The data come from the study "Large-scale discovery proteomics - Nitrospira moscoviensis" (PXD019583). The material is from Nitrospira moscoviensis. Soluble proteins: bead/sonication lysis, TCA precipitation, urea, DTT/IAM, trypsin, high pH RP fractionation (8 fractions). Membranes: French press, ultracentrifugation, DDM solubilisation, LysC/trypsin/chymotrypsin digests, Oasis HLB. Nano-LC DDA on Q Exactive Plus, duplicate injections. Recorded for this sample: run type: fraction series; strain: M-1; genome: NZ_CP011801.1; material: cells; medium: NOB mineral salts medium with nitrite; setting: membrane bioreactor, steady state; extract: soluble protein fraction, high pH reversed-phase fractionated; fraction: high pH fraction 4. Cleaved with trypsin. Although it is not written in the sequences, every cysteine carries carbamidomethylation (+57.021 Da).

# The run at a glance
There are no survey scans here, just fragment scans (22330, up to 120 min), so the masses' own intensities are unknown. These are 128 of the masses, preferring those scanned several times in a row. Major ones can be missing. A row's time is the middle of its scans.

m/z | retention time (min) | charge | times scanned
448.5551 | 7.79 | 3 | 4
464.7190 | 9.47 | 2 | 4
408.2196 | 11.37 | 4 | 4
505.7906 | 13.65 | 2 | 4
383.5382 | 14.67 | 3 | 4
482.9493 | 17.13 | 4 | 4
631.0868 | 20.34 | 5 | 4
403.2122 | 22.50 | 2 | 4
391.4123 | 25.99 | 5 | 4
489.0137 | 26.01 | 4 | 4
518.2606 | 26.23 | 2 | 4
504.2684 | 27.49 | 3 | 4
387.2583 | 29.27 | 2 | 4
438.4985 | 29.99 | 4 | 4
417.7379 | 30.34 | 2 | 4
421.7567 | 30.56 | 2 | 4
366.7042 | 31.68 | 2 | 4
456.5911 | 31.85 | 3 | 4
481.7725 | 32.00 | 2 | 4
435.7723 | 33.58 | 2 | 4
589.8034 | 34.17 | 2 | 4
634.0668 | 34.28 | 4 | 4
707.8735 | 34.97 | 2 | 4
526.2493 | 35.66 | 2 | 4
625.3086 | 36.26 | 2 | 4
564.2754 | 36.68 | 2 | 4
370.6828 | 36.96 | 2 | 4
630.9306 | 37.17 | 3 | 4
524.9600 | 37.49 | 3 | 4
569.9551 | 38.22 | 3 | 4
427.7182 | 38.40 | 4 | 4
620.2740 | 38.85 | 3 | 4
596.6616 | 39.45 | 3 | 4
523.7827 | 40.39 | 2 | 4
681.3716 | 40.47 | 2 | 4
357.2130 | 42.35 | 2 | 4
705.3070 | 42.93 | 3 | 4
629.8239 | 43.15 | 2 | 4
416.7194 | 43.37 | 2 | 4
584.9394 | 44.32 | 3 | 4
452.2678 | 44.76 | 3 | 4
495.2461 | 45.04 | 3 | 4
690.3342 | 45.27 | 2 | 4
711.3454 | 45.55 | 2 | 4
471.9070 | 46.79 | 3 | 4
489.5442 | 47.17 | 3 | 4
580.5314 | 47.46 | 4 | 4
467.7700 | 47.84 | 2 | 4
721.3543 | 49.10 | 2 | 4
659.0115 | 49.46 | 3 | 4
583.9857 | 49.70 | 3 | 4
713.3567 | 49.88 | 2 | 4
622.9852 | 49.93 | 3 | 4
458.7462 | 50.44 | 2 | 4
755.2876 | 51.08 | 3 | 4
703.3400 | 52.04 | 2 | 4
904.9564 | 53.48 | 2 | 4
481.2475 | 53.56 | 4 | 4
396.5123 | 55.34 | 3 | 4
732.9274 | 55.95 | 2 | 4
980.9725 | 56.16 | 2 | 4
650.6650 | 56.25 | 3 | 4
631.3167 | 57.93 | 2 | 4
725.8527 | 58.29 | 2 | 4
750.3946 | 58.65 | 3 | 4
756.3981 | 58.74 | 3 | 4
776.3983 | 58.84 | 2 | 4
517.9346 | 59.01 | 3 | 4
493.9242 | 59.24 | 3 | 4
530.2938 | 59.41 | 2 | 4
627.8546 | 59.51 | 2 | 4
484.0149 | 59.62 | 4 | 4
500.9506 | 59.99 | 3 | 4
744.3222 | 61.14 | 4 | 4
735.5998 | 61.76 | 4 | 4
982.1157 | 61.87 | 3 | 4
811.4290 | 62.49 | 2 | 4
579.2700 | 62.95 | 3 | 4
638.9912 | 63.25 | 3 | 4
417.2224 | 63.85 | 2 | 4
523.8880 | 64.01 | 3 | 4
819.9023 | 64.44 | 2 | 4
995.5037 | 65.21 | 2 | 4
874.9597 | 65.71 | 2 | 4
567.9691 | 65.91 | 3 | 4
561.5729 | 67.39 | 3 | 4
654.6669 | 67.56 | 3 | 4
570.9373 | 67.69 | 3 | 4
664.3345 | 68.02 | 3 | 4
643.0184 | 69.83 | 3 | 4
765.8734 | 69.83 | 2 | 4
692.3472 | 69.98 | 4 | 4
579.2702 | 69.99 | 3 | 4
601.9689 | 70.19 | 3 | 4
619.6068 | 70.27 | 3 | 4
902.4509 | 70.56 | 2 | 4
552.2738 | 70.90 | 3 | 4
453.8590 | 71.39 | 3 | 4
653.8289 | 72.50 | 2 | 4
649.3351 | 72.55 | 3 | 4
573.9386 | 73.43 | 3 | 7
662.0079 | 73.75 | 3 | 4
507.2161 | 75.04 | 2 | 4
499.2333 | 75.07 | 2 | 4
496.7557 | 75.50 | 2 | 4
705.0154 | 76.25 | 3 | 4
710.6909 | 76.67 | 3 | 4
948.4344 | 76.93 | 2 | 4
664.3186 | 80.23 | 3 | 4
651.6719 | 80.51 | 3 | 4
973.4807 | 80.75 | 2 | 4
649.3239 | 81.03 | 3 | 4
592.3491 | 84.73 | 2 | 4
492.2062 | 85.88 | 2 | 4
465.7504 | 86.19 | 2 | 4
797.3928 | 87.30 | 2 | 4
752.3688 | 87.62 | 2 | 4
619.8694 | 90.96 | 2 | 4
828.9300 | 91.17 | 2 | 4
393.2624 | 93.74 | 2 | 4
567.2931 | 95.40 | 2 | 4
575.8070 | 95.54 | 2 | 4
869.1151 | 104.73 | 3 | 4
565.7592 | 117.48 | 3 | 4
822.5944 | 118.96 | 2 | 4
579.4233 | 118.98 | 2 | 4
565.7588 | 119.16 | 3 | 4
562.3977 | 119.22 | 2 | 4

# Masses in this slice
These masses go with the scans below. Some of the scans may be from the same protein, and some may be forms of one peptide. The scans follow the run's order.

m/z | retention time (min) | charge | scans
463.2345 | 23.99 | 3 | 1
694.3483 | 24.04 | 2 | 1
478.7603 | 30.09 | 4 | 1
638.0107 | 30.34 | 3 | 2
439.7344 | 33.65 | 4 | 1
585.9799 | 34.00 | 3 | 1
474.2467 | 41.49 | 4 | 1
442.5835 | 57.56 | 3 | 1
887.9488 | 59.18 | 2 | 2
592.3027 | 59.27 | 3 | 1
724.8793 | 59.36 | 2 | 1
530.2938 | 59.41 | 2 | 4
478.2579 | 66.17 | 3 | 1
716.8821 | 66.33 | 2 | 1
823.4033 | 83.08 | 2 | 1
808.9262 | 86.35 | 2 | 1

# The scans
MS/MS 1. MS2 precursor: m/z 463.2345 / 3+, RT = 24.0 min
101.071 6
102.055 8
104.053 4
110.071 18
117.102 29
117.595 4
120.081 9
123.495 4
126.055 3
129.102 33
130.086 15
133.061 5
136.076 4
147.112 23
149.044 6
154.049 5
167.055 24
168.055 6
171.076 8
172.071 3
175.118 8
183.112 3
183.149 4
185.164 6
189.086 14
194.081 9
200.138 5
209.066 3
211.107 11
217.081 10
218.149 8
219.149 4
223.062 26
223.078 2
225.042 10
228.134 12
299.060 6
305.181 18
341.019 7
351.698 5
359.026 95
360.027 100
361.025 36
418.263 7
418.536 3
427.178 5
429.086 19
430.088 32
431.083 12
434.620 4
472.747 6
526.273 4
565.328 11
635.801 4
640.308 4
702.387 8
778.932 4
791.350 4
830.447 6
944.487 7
Match: VQSENGAHFLSAK (confidence 99%)
Source protein: DUF3047 domain-containing protein (NITMOv2_3649, A0A0K2GGH3)
Marked peaks: [(147.112, "y1"), (218.149, "y2"), (305.181, "y3"), (418.263, "y4"), (565.328, "y5"), (702.387, "y6"), (351.698, "y6²⁺"), (830.447, "y8"), (944.487, "y9"), (472.747, "y9²⁺"), (228.134, "b2"), (129.102, "y1-H2O"), (130.086, "y1-NH3"), (635.801, "y12-H2O²⁺"), (211.107, "b2-NH3"), (427.178, "b4-NH3"), (200.138, "a2"), (101.071, "imm(Q)"), (102.055, "imm(E)"), (110.071, "imm(H)"), (120.081, "imm(F)")]

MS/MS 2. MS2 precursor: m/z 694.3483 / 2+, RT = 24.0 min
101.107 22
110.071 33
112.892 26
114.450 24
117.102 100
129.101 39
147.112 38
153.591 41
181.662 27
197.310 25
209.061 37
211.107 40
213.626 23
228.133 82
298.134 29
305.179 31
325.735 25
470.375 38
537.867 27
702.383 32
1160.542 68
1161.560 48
Same neutral mass as scan 1, in a different charge state and at about the same time. The peaks in common include that scan's b2, y1, y3 and y6.
Match: VQSENGAHFLSAK (confidence 90%)
Source protein: DUF3047 domain-containing protein (NITMOv2_3649, A0A0K2GGH3)
Marked peaks: [(147.112, "y1"), (305.179, "y3"), (702.383, "y6"), (228.133, "b2"), (129.101, "y1-H2O"), (211.107, "b2-NH3"), (298.134, "b3-NH3"), (101.107, "imm(K)"), (110.071, "imm(H)")]

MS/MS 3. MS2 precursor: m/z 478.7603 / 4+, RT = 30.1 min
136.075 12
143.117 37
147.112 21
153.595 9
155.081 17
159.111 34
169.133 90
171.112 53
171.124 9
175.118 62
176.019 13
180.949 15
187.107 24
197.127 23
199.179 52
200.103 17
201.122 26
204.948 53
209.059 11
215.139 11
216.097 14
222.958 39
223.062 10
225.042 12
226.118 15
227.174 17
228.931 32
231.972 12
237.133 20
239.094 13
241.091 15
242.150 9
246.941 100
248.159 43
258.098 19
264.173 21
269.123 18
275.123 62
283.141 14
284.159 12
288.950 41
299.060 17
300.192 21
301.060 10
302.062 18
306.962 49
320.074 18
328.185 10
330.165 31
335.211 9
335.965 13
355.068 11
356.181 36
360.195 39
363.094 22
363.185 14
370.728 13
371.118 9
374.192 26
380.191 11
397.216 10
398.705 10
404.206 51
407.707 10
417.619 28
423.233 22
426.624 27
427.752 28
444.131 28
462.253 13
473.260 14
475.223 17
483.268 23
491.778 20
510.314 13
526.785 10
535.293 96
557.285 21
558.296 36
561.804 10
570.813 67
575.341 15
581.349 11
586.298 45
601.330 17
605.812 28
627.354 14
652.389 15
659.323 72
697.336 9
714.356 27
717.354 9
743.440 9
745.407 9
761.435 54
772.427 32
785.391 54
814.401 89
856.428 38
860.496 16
Match: HHVVADLASQNAAAPVRR (confidence 99%)
Source protein: DUF5666 domain-containing protein (NITMOv2_4586, A0A0K2GJD1)
Marked peaks: [(175.118, "y1"), (264.173, "y4²⁺"), (335.211, "y6²⁺"), (370.728, "y7²⁺"), (427.752, "y8²⁺"), (491.778, "y9²⁺"), (328.185, "y9³⁺"), (535.293, "y10²⁺"), (570.813, "y11²⁺"), (627.354, "y12²⁺"), (275.123, "b2"), (374.192, "b3"), (473.260, "b4"), (237.133, "b4²⁺"), (659.323, "b6"), (330.165, "b6²⁺"), (510.314, "y4-NH3"), (581.349, "y5-NH3"), (652.389, "y6-NH3"), (483.268, "y9-NH3²⁺"), (526.785, "y10-NH3²⁺"), (561.804, "y11-H2O²⁺"), (356.181, "b3-H2O")]
Further peaks fit a co-eluting peptide: VAAQYFTR [z=2] - b2 171.112, b3 242.150, y3 423.233, y4 586.298, y5 714.356, y6 785.391, y7 856.428

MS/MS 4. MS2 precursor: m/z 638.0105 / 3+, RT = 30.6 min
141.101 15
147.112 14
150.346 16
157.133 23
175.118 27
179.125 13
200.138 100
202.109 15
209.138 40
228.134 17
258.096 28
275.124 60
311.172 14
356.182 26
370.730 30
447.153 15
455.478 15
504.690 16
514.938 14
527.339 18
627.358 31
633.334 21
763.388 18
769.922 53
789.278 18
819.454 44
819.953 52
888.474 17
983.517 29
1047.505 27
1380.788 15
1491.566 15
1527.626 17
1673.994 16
The same neutral mass as scan 3, at another charge and at about the same time. Shared peaks include that scan's b2, y1, y7²⁺ and y12²⁺.
Match: HHVVADLASQNAAAPVRR (confidence 90%)
Source protein: DUF5666 domain-containing protein (NITMOv2_4586, A0A0K2GJD1)
Marked peaks: [(175.118, "y1"), (527.339, "y4"), (370.730, "y7²⁺"), (627.358, "y12²⁺"), (769.922, "y15²⁺"), (819.454, "y16²⁺"), (275.124, "b2"), (356.182, "b3-H2O"), (311.172, "internal-AAAP"), (819.953, "y16²⁺ isotope")]

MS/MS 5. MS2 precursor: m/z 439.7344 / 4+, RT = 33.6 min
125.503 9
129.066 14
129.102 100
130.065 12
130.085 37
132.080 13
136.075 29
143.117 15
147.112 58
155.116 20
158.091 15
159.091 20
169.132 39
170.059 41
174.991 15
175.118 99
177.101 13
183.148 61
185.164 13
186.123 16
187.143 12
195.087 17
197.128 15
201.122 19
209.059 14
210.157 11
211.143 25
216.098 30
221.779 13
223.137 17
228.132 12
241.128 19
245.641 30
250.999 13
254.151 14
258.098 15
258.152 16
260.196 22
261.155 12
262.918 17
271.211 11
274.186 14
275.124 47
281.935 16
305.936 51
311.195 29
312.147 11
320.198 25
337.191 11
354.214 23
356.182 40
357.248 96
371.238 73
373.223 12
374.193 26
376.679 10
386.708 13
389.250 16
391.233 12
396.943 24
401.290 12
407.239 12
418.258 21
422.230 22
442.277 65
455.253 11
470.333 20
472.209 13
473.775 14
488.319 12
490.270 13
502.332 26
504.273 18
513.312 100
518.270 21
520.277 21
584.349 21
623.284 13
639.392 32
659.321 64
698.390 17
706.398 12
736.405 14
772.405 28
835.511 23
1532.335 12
Relative to scan 4, this peptide measures about 156.10 Da lighter. Recurring here: scan 4's b2 and y1. Shifted by that mass: that scan's y4 to 371.238 (y3 here).
Match: HHVVADLASQNAAAPVR (confidence 99%)
Source protein: DUF5666 domain-containing protein (NITMOv2_4586, A0A0K2GJD1)
Marked peaks: [(175.118, "y1"), (274.186, "y2"), (371.238, "y3"), (186.123, "y3²⁺"), (442.277, "y4"), (513.312, "y5"), (584.349, "y6"), (698.390, "y7"), (275.124, "b2"), (374.193, "b3"), (659.321, "b6"), (772.405, "b7"), (386.708, "b7²⁺"), (422.230, "b8²⁺"), (158.091, "y1-NH3"), (354.214, "y3-NH3"), (356.182, "b3-H2O"), (455.253, "b4-H2O"), (407.239, "internal-HVVA")]
Further peaks fit a co-eluting peptide: TRPYSSTEPVHTLIR [z=4] - b2 258.152, y4 502.332, b4 518.270, y5 639.392, y7 835.511

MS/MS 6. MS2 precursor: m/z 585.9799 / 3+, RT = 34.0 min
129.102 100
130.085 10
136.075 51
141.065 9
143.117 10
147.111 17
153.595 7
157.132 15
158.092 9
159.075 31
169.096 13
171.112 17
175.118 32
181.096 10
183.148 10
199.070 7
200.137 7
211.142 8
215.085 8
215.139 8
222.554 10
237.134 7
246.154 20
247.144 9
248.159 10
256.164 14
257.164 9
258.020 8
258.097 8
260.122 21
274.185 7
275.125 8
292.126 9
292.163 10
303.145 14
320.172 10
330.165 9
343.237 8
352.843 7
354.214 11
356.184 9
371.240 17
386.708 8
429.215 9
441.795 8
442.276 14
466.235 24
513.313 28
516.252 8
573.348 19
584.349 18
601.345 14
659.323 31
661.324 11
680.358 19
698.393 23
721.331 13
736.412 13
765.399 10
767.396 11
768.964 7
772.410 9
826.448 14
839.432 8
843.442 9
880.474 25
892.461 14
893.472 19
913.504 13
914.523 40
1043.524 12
Same neutral mass as scan 5, in a different charge state and at about the same time. Recurring here: scan 5's b7²⁺, y1, y2, y3, y4, y5, y6 and y7.
Match: HHVVADLASQNAAAPVR (confidence 99%)
Source protein: DUF5666 domain-containing protein (NITMOv2_4586, A0A0K2GJD1)
Marked peaks: [(175.118, "y1"), (274.185, "y2"), (371.240, "y3"), (442.276, "y4"), (513.313, "y5"), (257.164, "y5²⁺"), (584.349, "y6"), (698.393, "y7"), (826.448, "y8"), (275.125, "b2"), (237.134, "b4²⁺"), (659.323, "b6"), (330.165, "b6²⁺"), (772.410, "b7"), (386.708, "b7²⁺"), (843.442, "b8"), (158.092, "y1-NH3"), (354.214, "y3-NH3"), (356.184, "b3-H2O")]

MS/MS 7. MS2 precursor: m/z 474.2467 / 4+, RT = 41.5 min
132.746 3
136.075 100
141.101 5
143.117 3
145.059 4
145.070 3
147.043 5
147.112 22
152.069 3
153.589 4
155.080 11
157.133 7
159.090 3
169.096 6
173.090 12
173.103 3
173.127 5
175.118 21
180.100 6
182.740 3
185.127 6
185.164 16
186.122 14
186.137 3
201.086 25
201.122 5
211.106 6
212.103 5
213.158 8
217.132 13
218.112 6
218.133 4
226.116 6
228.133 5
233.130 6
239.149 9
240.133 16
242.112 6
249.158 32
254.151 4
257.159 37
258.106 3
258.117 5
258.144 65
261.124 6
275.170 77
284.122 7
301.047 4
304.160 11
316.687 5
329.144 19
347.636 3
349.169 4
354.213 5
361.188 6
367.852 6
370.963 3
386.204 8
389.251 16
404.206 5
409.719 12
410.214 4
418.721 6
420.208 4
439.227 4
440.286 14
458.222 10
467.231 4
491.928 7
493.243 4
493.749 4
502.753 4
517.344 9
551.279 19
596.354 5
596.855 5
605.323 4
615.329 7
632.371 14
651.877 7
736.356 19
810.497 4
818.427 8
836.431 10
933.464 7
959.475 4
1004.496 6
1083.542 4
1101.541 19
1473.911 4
Match: YLSGPFKPADGEDKTLR (confidence 99%)
Source protein: DUF5666 domain-containing protein (NITMOv2_4586, A0A0K2GJD1)
Marked peaks: [(175.118, "y1"), (389.251, "y3"), (517.344, "y4"), (632.371, "y5"), (316.687, "y5²⁺"), (818.427, "y7"), (409.719, "y7²⁺"), (933.464, "y8"), (467.231, "y8²⁺"), (1004.496, "y9"), (502.753, "y9²⁺"), (1101.541, "y10"), (551.279, "y10²⁺"), (367.852, "y10³⁺"), (615.329, "y11²⁺"), (491.928, "y13³⁺"), (186.122, "y3-H2O²⁺"), (458.222, "y8-H2O²⁺"), (493.749, "y9-H2O²⁺"), (1083.542, "y10-H2O"), (249.158, "a2"), (240.133, "internal-LSG-H2O"), (242.112, "internal-SGP"), (258.144, "internal-LSG"), (284.122, "internal-PAD"), (136.075, "imm(Y)")]

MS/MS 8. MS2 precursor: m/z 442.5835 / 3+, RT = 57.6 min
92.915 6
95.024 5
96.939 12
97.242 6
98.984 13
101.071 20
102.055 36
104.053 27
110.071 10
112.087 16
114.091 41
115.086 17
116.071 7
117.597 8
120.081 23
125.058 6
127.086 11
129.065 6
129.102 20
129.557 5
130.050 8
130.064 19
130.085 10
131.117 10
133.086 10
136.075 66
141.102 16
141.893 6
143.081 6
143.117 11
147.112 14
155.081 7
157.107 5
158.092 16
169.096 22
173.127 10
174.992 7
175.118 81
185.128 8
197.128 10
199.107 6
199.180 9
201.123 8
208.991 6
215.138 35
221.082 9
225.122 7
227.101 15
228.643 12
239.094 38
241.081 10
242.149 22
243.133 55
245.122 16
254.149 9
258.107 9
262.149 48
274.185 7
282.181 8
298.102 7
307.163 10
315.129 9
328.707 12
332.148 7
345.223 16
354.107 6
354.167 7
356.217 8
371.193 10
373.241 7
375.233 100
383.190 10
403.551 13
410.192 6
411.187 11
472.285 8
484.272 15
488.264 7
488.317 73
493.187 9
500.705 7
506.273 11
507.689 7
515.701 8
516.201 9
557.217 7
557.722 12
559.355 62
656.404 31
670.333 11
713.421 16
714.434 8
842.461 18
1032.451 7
Match: IELQEGPALISR (confidence 99%)
Source protein: Cation efflux system protein CzcA (czcA, A0A0K2GDU9)
Marked peaks: [(175.118, "y1"), (262.149, "y2"), (375.233, "y3"), (488.317, "y4"), (559.355, "y5"), (656.404, "y6"), (328.707, "y6²⁺"), (713.421, "y7"), (842.461, "y8"), (243.133, "b2"), (356.217, "b3"), (484.272, "b4"), (670.333, "b6"), (157.107, "y1-H2O"), (158.092, "y1-NH3"), (245.122, "y2-NH3"), (225.122, "b2-H2O"), (215.138, "a2"), (282.181, "internal-PAL"), (315.129, "internal-QEG"), (371.193, "internal-ELQ"), (101.071, "imm(Q)"), (102.055, "imm(E)"), (112.087, "imm(R-NH3)")]

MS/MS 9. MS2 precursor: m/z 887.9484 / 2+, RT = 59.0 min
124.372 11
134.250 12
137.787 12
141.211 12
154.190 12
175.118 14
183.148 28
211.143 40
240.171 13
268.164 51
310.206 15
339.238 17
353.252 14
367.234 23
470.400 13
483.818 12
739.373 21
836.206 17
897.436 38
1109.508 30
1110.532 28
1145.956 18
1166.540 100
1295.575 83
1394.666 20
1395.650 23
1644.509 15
Match: IGPLVEGPDSAATAAYSR (confidence 90%)
Source protein: Uncharacterized protein (NITMOv2_0005, A0A0K2G6I1)
Marked peaks: [(175.118, "y1"), (739.373, "y7"), (897.436, "y9"), (1109.508, "y11"), (1166.540, "y12"), (1295.575, "y13"), (1394.666, "y14"), (268.164, "b3"), (240.171, "a3"), (183.148, "internal-PL-CO"), (211.143, "internal-PL"), (367.234, "internal-GPLV")]

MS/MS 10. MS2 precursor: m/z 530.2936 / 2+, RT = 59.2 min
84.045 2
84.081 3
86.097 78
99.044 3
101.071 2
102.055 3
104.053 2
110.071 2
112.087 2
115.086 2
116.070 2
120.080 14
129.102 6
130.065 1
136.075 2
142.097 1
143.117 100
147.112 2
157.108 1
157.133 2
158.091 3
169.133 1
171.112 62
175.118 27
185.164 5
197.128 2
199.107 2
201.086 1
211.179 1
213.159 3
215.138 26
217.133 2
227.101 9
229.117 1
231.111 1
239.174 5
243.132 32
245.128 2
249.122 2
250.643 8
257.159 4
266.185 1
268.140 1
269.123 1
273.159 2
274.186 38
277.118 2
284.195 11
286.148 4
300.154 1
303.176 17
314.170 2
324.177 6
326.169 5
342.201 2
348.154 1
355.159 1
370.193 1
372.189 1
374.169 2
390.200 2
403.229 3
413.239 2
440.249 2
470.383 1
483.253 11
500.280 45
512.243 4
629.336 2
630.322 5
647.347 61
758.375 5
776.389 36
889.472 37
Match: AVLEFPEVR (confidence 99%)
Source protein: Cation efflux system protein CzcA (czcA, A0A0K2GDU9)
Marked peaks: [(175.118, "y1"), (274.186, "y2"), (403.229, "y3"), (500.280, "y4"), (250.643, "y4²⁺"), (647.347, "y5"), (324.177, "y5²⁺"), (776.389, "y6"), (889.472, "y7"), (171.112, "b2"), (284.195, "b3"), (413.239, "b4"), (157.108, "y1-H2O"), (158.091, "y1-NH3"), (257.159, "y2-NH3"), (483.253, "y4-NH3"), (629.336, "y5-H2O"), (630.322, "y5-NH3"), (758.375, "y6-H2O"), (266.185, "b3-H2O"), (143.117, "a2"), (185.164, "internal-VL-CO"), (199.107, "internal-PE-CO"), (213.159, "internal-VL"), (215.138, "internal-LE-CO"), (217.133, "internal-FP-CO"), (227.101, "internal-PE"), (229.117, "internal-EV"), (243.132, "internal-LE"), (245.128, "internal-FP"), (249.122, "internal-EF-CO"), (277.118, "internal-EF"), (326.169, "internal-PEV"), (342.201, "internal-VLE"), (372.189, "internal-LEF-H2O"), (374.169, "internal-EFP"), (390.200, "internal-LEF"), (84.045, "imm(E-H2O)"), (86.097, "imm(L/I)"), (102.055, "imm(E)"), (112.087, "imm(R-NH3)"), (120.080, "imm(F)")]

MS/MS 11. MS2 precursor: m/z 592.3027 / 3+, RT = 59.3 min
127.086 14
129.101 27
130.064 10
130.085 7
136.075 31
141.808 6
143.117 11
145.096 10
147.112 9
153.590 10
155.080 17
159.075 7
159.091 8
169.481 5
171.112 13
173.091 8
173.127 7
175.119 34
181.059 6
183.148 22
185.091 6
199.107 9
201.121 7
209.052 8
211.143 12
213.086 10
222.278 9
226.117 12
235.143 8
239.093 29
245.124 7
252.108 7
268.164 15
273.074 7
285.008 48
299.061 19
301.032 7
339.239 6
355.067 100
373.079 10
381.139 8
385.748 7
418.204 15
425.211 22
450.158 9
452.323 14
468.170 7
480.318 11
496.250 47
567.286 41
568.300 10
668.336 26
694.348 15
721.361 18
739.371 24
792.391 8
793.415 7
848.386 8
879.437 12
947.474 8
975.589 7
Same neutral mass as scan 9, in a different charge state and at about the same time. Recurring here: that scan's b3, y1 and y7.
Match: IGPLVEGPDSAATAAYSR (confidence 99%)
Source protein: Uncharacterized protein (NITMOv2_0005, A0A0K2G6I1)
Marked peaks: [(175.119, "y1"), (425.211, "y3"), (496.250, "y4"), (567.286, "y5"), (668.336, "y6"), (739.371, "y7"), (171.112, "b2"), (268.164, "b3"), (480.318, "b5"), (245.124, "y2-NH3"), (721.361, "y7-H2O"), (792.391, "y8-H2O"), (879.437, "y9-H2O"), (947.474, "b10-H2O"), (143.117, "a2"), (452.323, "a5"), (136.075, "imm(Y)")]

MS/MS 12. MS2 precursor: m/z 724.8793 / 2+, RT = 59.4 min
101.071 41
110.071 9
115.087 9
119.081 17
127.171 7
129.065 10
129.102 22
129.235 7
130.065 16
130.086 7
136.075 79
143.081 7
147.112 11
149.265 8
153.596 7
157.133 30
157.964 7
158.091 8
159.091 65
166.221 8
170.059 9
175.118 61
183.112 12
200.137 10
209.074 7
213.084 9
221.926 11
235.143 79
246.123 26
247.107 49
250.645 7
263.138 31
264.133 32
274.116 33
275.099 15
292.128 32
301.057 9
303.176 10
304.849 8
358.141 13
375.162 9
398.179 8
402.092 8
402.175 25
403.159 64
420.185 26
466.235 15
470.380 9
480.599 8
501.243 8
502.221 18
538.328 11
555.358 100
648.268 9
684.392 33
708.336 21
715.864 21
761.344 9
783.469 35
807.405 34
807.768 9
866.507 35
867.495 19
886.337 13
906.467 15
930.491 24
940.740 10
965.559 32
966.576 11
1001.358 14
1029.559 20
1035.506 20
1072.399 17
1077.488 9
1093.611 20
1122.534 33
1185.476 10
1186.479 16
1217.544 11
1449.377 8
Match: QYQVM[+15.9949]VEPGLLR (confidence 99%)
Source protein: Cation efflux system protein CzcA (czcA, A0A0K2GDU9)
Marked peaks: [(175.118, "y1"), (555.358, "y5"), (684.392, "y6"), (783.469, "y7"), (930.491, "y8"), (1029.559, "y9"), (292.128, "b2"), (420.185, "b3"), (158.091, "y1-NH3"), (538.328, "y5-NH3"), (866.507, "y8-CH4SO"), (274.116, "b2-H2O"), (275.099, "b2-NH3"), (402.175, "b3-H2O"), (403.159, "b3-NH3"), (501.243, "b4-H2O"), (502.221, "b4-NH3"), (648.268, "b5-H2O"), (101.071, "a1"), (264.133, "a2"), (715.864, "p-H2O²⁺"), (136.075, "imm(Y)")]
Further peaks fit a co-eluting peptide: AAWSEVVNQYQR [z=2] - b2 143.081, y2 303.176, y3 466.235, y5 708.336, y6 807.405, y7 906.467

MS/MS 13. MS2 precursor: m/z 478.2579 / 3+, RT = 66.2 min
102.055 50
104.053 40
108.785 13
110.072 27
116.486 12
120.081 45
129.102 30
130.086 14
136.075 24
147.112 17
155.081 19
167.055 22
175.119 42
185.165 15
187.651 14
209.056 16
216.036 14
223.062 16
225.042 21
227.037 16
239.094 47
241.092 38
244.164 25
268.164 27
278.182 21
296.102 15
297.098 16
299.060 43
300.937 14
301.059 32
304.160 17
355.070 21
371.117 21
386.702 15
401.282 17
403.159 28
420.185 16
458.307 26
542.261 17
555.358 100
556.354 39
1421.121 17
Relative to scan 12, this peptide measures about 15.99 Da lighter. Recurring here: that scan's b3, y1 and y5.
Match: QYQVMVEPGLLR (confidence 90%)
Source protein: Cation efflux system protein CzcA (czcA, A0A0K2GDU9)
Marked peaks: [(175.119, "y1"), (401.282, "y3"), (458.307, "y4"), (555.358, "y5"), (278.182, "y5²⁺"), (420.185, "b3"), (403.159, "b3-NH3"), (268.164, "internal-PGL"), (102.055, "imm(E)"), (104.053, "imm(M)"), (136.075, "imm(Y)")]

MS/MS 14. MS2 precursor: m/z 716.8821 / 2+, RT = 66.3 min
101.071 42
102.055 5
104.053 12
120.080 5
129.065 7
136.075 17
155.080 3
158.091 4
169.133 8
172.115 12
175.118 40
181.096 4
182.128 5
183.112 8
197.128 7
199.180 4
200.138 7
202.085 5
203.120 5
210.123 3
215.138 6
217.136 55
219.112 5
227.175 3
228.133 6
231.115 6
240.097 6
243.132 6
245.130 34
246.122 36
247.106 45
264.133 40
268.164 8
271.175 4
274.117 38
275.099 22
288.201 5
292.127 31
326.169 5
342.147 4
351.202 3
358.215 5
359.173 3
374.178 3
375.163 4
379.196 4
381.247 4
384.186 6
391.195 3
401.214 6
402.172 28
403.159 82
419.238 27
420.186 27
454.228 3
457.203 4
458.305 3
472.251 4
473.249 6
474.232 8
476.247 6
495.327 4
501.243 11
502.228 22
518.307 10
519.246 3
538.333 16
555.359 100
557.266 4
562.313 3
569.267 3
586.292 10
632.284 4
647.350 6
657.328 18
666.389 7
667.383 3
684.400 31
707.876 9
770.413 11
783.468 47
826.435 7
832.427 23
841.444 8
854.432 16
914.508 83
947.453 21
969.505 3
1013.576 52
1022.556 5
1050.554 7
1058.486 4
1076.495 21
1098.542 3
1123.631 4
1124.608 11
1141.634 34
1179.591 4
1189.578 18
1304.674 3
Same neutral mass as scan 13, at another charge and at about the same time. Recurring here: scan 13's b3, y1, y4 and y5.
Match: QYQVMVEPGLLR (confidence 99%)
Source protein: Cation efflux system protein CzcA (czcA, A0A0K2GDU9)
Marked peaks: [(175.118, "y1"), (288.201, "y2"), (458.305, "y4"), (555.359, "y5"), (684.400, "y6"), (783.468, "y7"), (914.508, "y8"), (1013.576, "y9"), (1141.634, "y10"), (292.127, "b2"), (420.186, "b3"), (158.091, "y1-NH3"), (271.175, "y2-NH3"), (538.333, "y5-NH3"), (666.389, "y6-H2O"), (1123.631, "y10-H2O"), (1124.608, "y10-NH3"), (562.313, "y10-H2O²⁺"), (274.117, "b2-H2O"), (275.099, "b2-NH3"), (402.172, "b3-H2O"), (403.159, "b3-NH3"), (501.243, "b4-H2O"), (502.228, "b4-NH3"), (632.284, "b5-H2O"), (101.071, "a1"), (264.133, "a2"), (707.876, "p-H2O²⁺"), (155.080, "internal-PG"), (199.180, "internal-LL-CO"), (200.138, "internal-QV-CO"), (203.120, "internal-VM-CO"), (227.175, "internal-LL"), (228.133, "internal-QV"), (231.115, "internal-VM"), (268.164, "internal-PGL"), (326.169, "internal-VEP"), (359.173, "internal-QVM"), (381.247, "internal-PGLL"), (391.195, "internal-YQV"), (102.055, "imm(E)"), (104.053, "imm(M)"), (136.075, "imm(Y)")]
Further peaks fit a co-eluting peptide: DDVARPSLPVEQALANAPER [z=3] - y3 401.214, y4 472.251, b5 557.266, y5 586.292, y6 657.328, y7 770.413, y8 841.444, b8 854.432, y9 969.505, b10 1050.554, y10 1098.542, b11 1179.591

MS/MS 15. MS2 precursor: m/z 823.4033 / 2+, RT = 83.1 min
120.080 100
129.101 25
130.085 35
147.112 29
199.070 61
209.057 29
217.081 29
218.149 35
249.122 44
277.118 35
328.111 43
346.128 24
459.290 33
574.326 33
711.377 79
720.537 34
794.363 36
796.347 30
Match: ESEFTDLLHDIQAK (confidence 99%)
Source protein: 2-aminoethylphosphonate--pyruvate transaminase (phnW, A0A0K2G858)
Marked peaks: [(147.112, "y1"), (218.149, "y2"), (459.290, "y4"), (574.326, "y5"), (711.377, "y6"), (217.081, "b2"), (346.128, "b3"), (129.101, "y1-H2O"), (130.085, "y1-NH3"), (199.070, "b2-H2O"), (328.111, "b3-H2O"), (249.122, "internal-FT"), (277.118, "internal-EF"), (120.080, "imm(F)")]

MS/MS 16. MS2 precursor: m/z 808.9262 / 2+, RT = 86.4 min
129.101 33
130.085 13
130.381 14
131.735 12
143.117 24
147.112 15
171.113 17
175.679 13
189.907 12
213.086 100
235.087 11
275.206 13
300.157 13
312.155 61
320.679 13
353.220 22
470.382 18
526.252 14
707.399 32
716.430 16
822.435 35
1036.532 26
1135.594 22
Match: GLPDVVDVN[+0.9840]SIGGFVK (confidence 85%) / none of these (confidence 15%)
Source protein: Cation efflux system protein CzcA (czcA, A0A0K2GDU9)
Marked peaks: [(147.112, "y1"), (707.399, "y7"), (822.435, "y8"), (1036.532, "y10"), (1135.594, "y11"), (171.113, "b2"), (129.101, "y1-H2O"), (130.085, "y1-NH3"), (143.117, "a2"), (312.155, "internal-PDV"), (526.252, "internal-PDVVD")]

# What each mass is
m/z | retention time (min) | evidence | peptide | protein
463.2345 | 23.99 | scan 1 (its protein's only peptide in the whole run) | VQSENGAHFLSAK | DUF3047 domain-containing protein (A0A0K2GGH3) (rests on one peptide)
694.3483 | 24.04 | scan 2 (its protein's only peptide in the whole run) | VQSENGAHFLSAK | DUF3047 domain-containing protein (A0A0K2GGH3) (rests on one peptide)
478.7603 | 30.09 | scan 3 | HHVVADLASQNAAAPVRR | DUF5666 domain-containing protein (A0A0K2GJD1)
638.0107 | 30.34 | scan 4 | HHVVADLASQNAAAPVRR | DUF5666 domain-containing protein (A0A0K2GJD1)
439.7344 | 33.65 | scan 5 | HHVVADLASQNAAAPVR | DUF5666 domain-containing protein (A0A0K2GJD1)
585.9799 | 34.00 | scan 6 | HHVVADLASQNAAAPVR | DUF5666 domain-containing protein (A0A0K2GJD1)
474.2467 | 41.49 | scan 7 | YLSGPFKPADGEDKTLR | DUF5666 domain-containing protein (A0A0K2GJD1)
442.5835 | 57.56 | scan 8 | IELQEGPALISR | czcA
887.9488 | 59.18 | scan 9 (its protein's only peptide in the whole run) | IGPLVEGPDSAATAAYSR | Uncharacterized protein (A0A0K2G6I1) (rests on one peptide)
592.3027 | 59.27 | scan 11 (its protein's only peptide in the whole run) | IGPLVEGPDSAATAAYSR | Uncharacterized protein (A0A0K2G6I1) (rests on one peptide)
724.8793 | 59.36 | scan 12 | QYQVM[+15.9949]VEPGLLR | czcA
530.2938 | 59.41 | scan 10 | AVLEFPEVR | czcA
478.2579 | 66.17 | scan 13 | QYQVMVEPGLLR | czcA
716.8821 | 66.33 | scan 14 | QYQVMVEPGLLR | czcA
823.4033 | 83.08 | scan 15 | ESEFTDLLHDIQAK | phnW
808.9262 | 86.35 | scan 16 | GLPDVVDVN[+0.9840]SIGGFVK | czcA

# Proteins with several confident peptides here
- Scans 3, 4, 5, 6 and 7: 3 peptides of DUF5666 domain-containing protein (NITMOv2_4586, A0A0K2GJD1). These scans cover residues 123-139 and 248-265 of its 327 residues.
- Scans 8, 10, 12, 13, 14 and 16: 4 peptides of Cation efflux system protein CzcA (czcA, A0A0K2GDU9). These scans cover residues 177-204, 594-602 and 804-815 of its 1055 residues.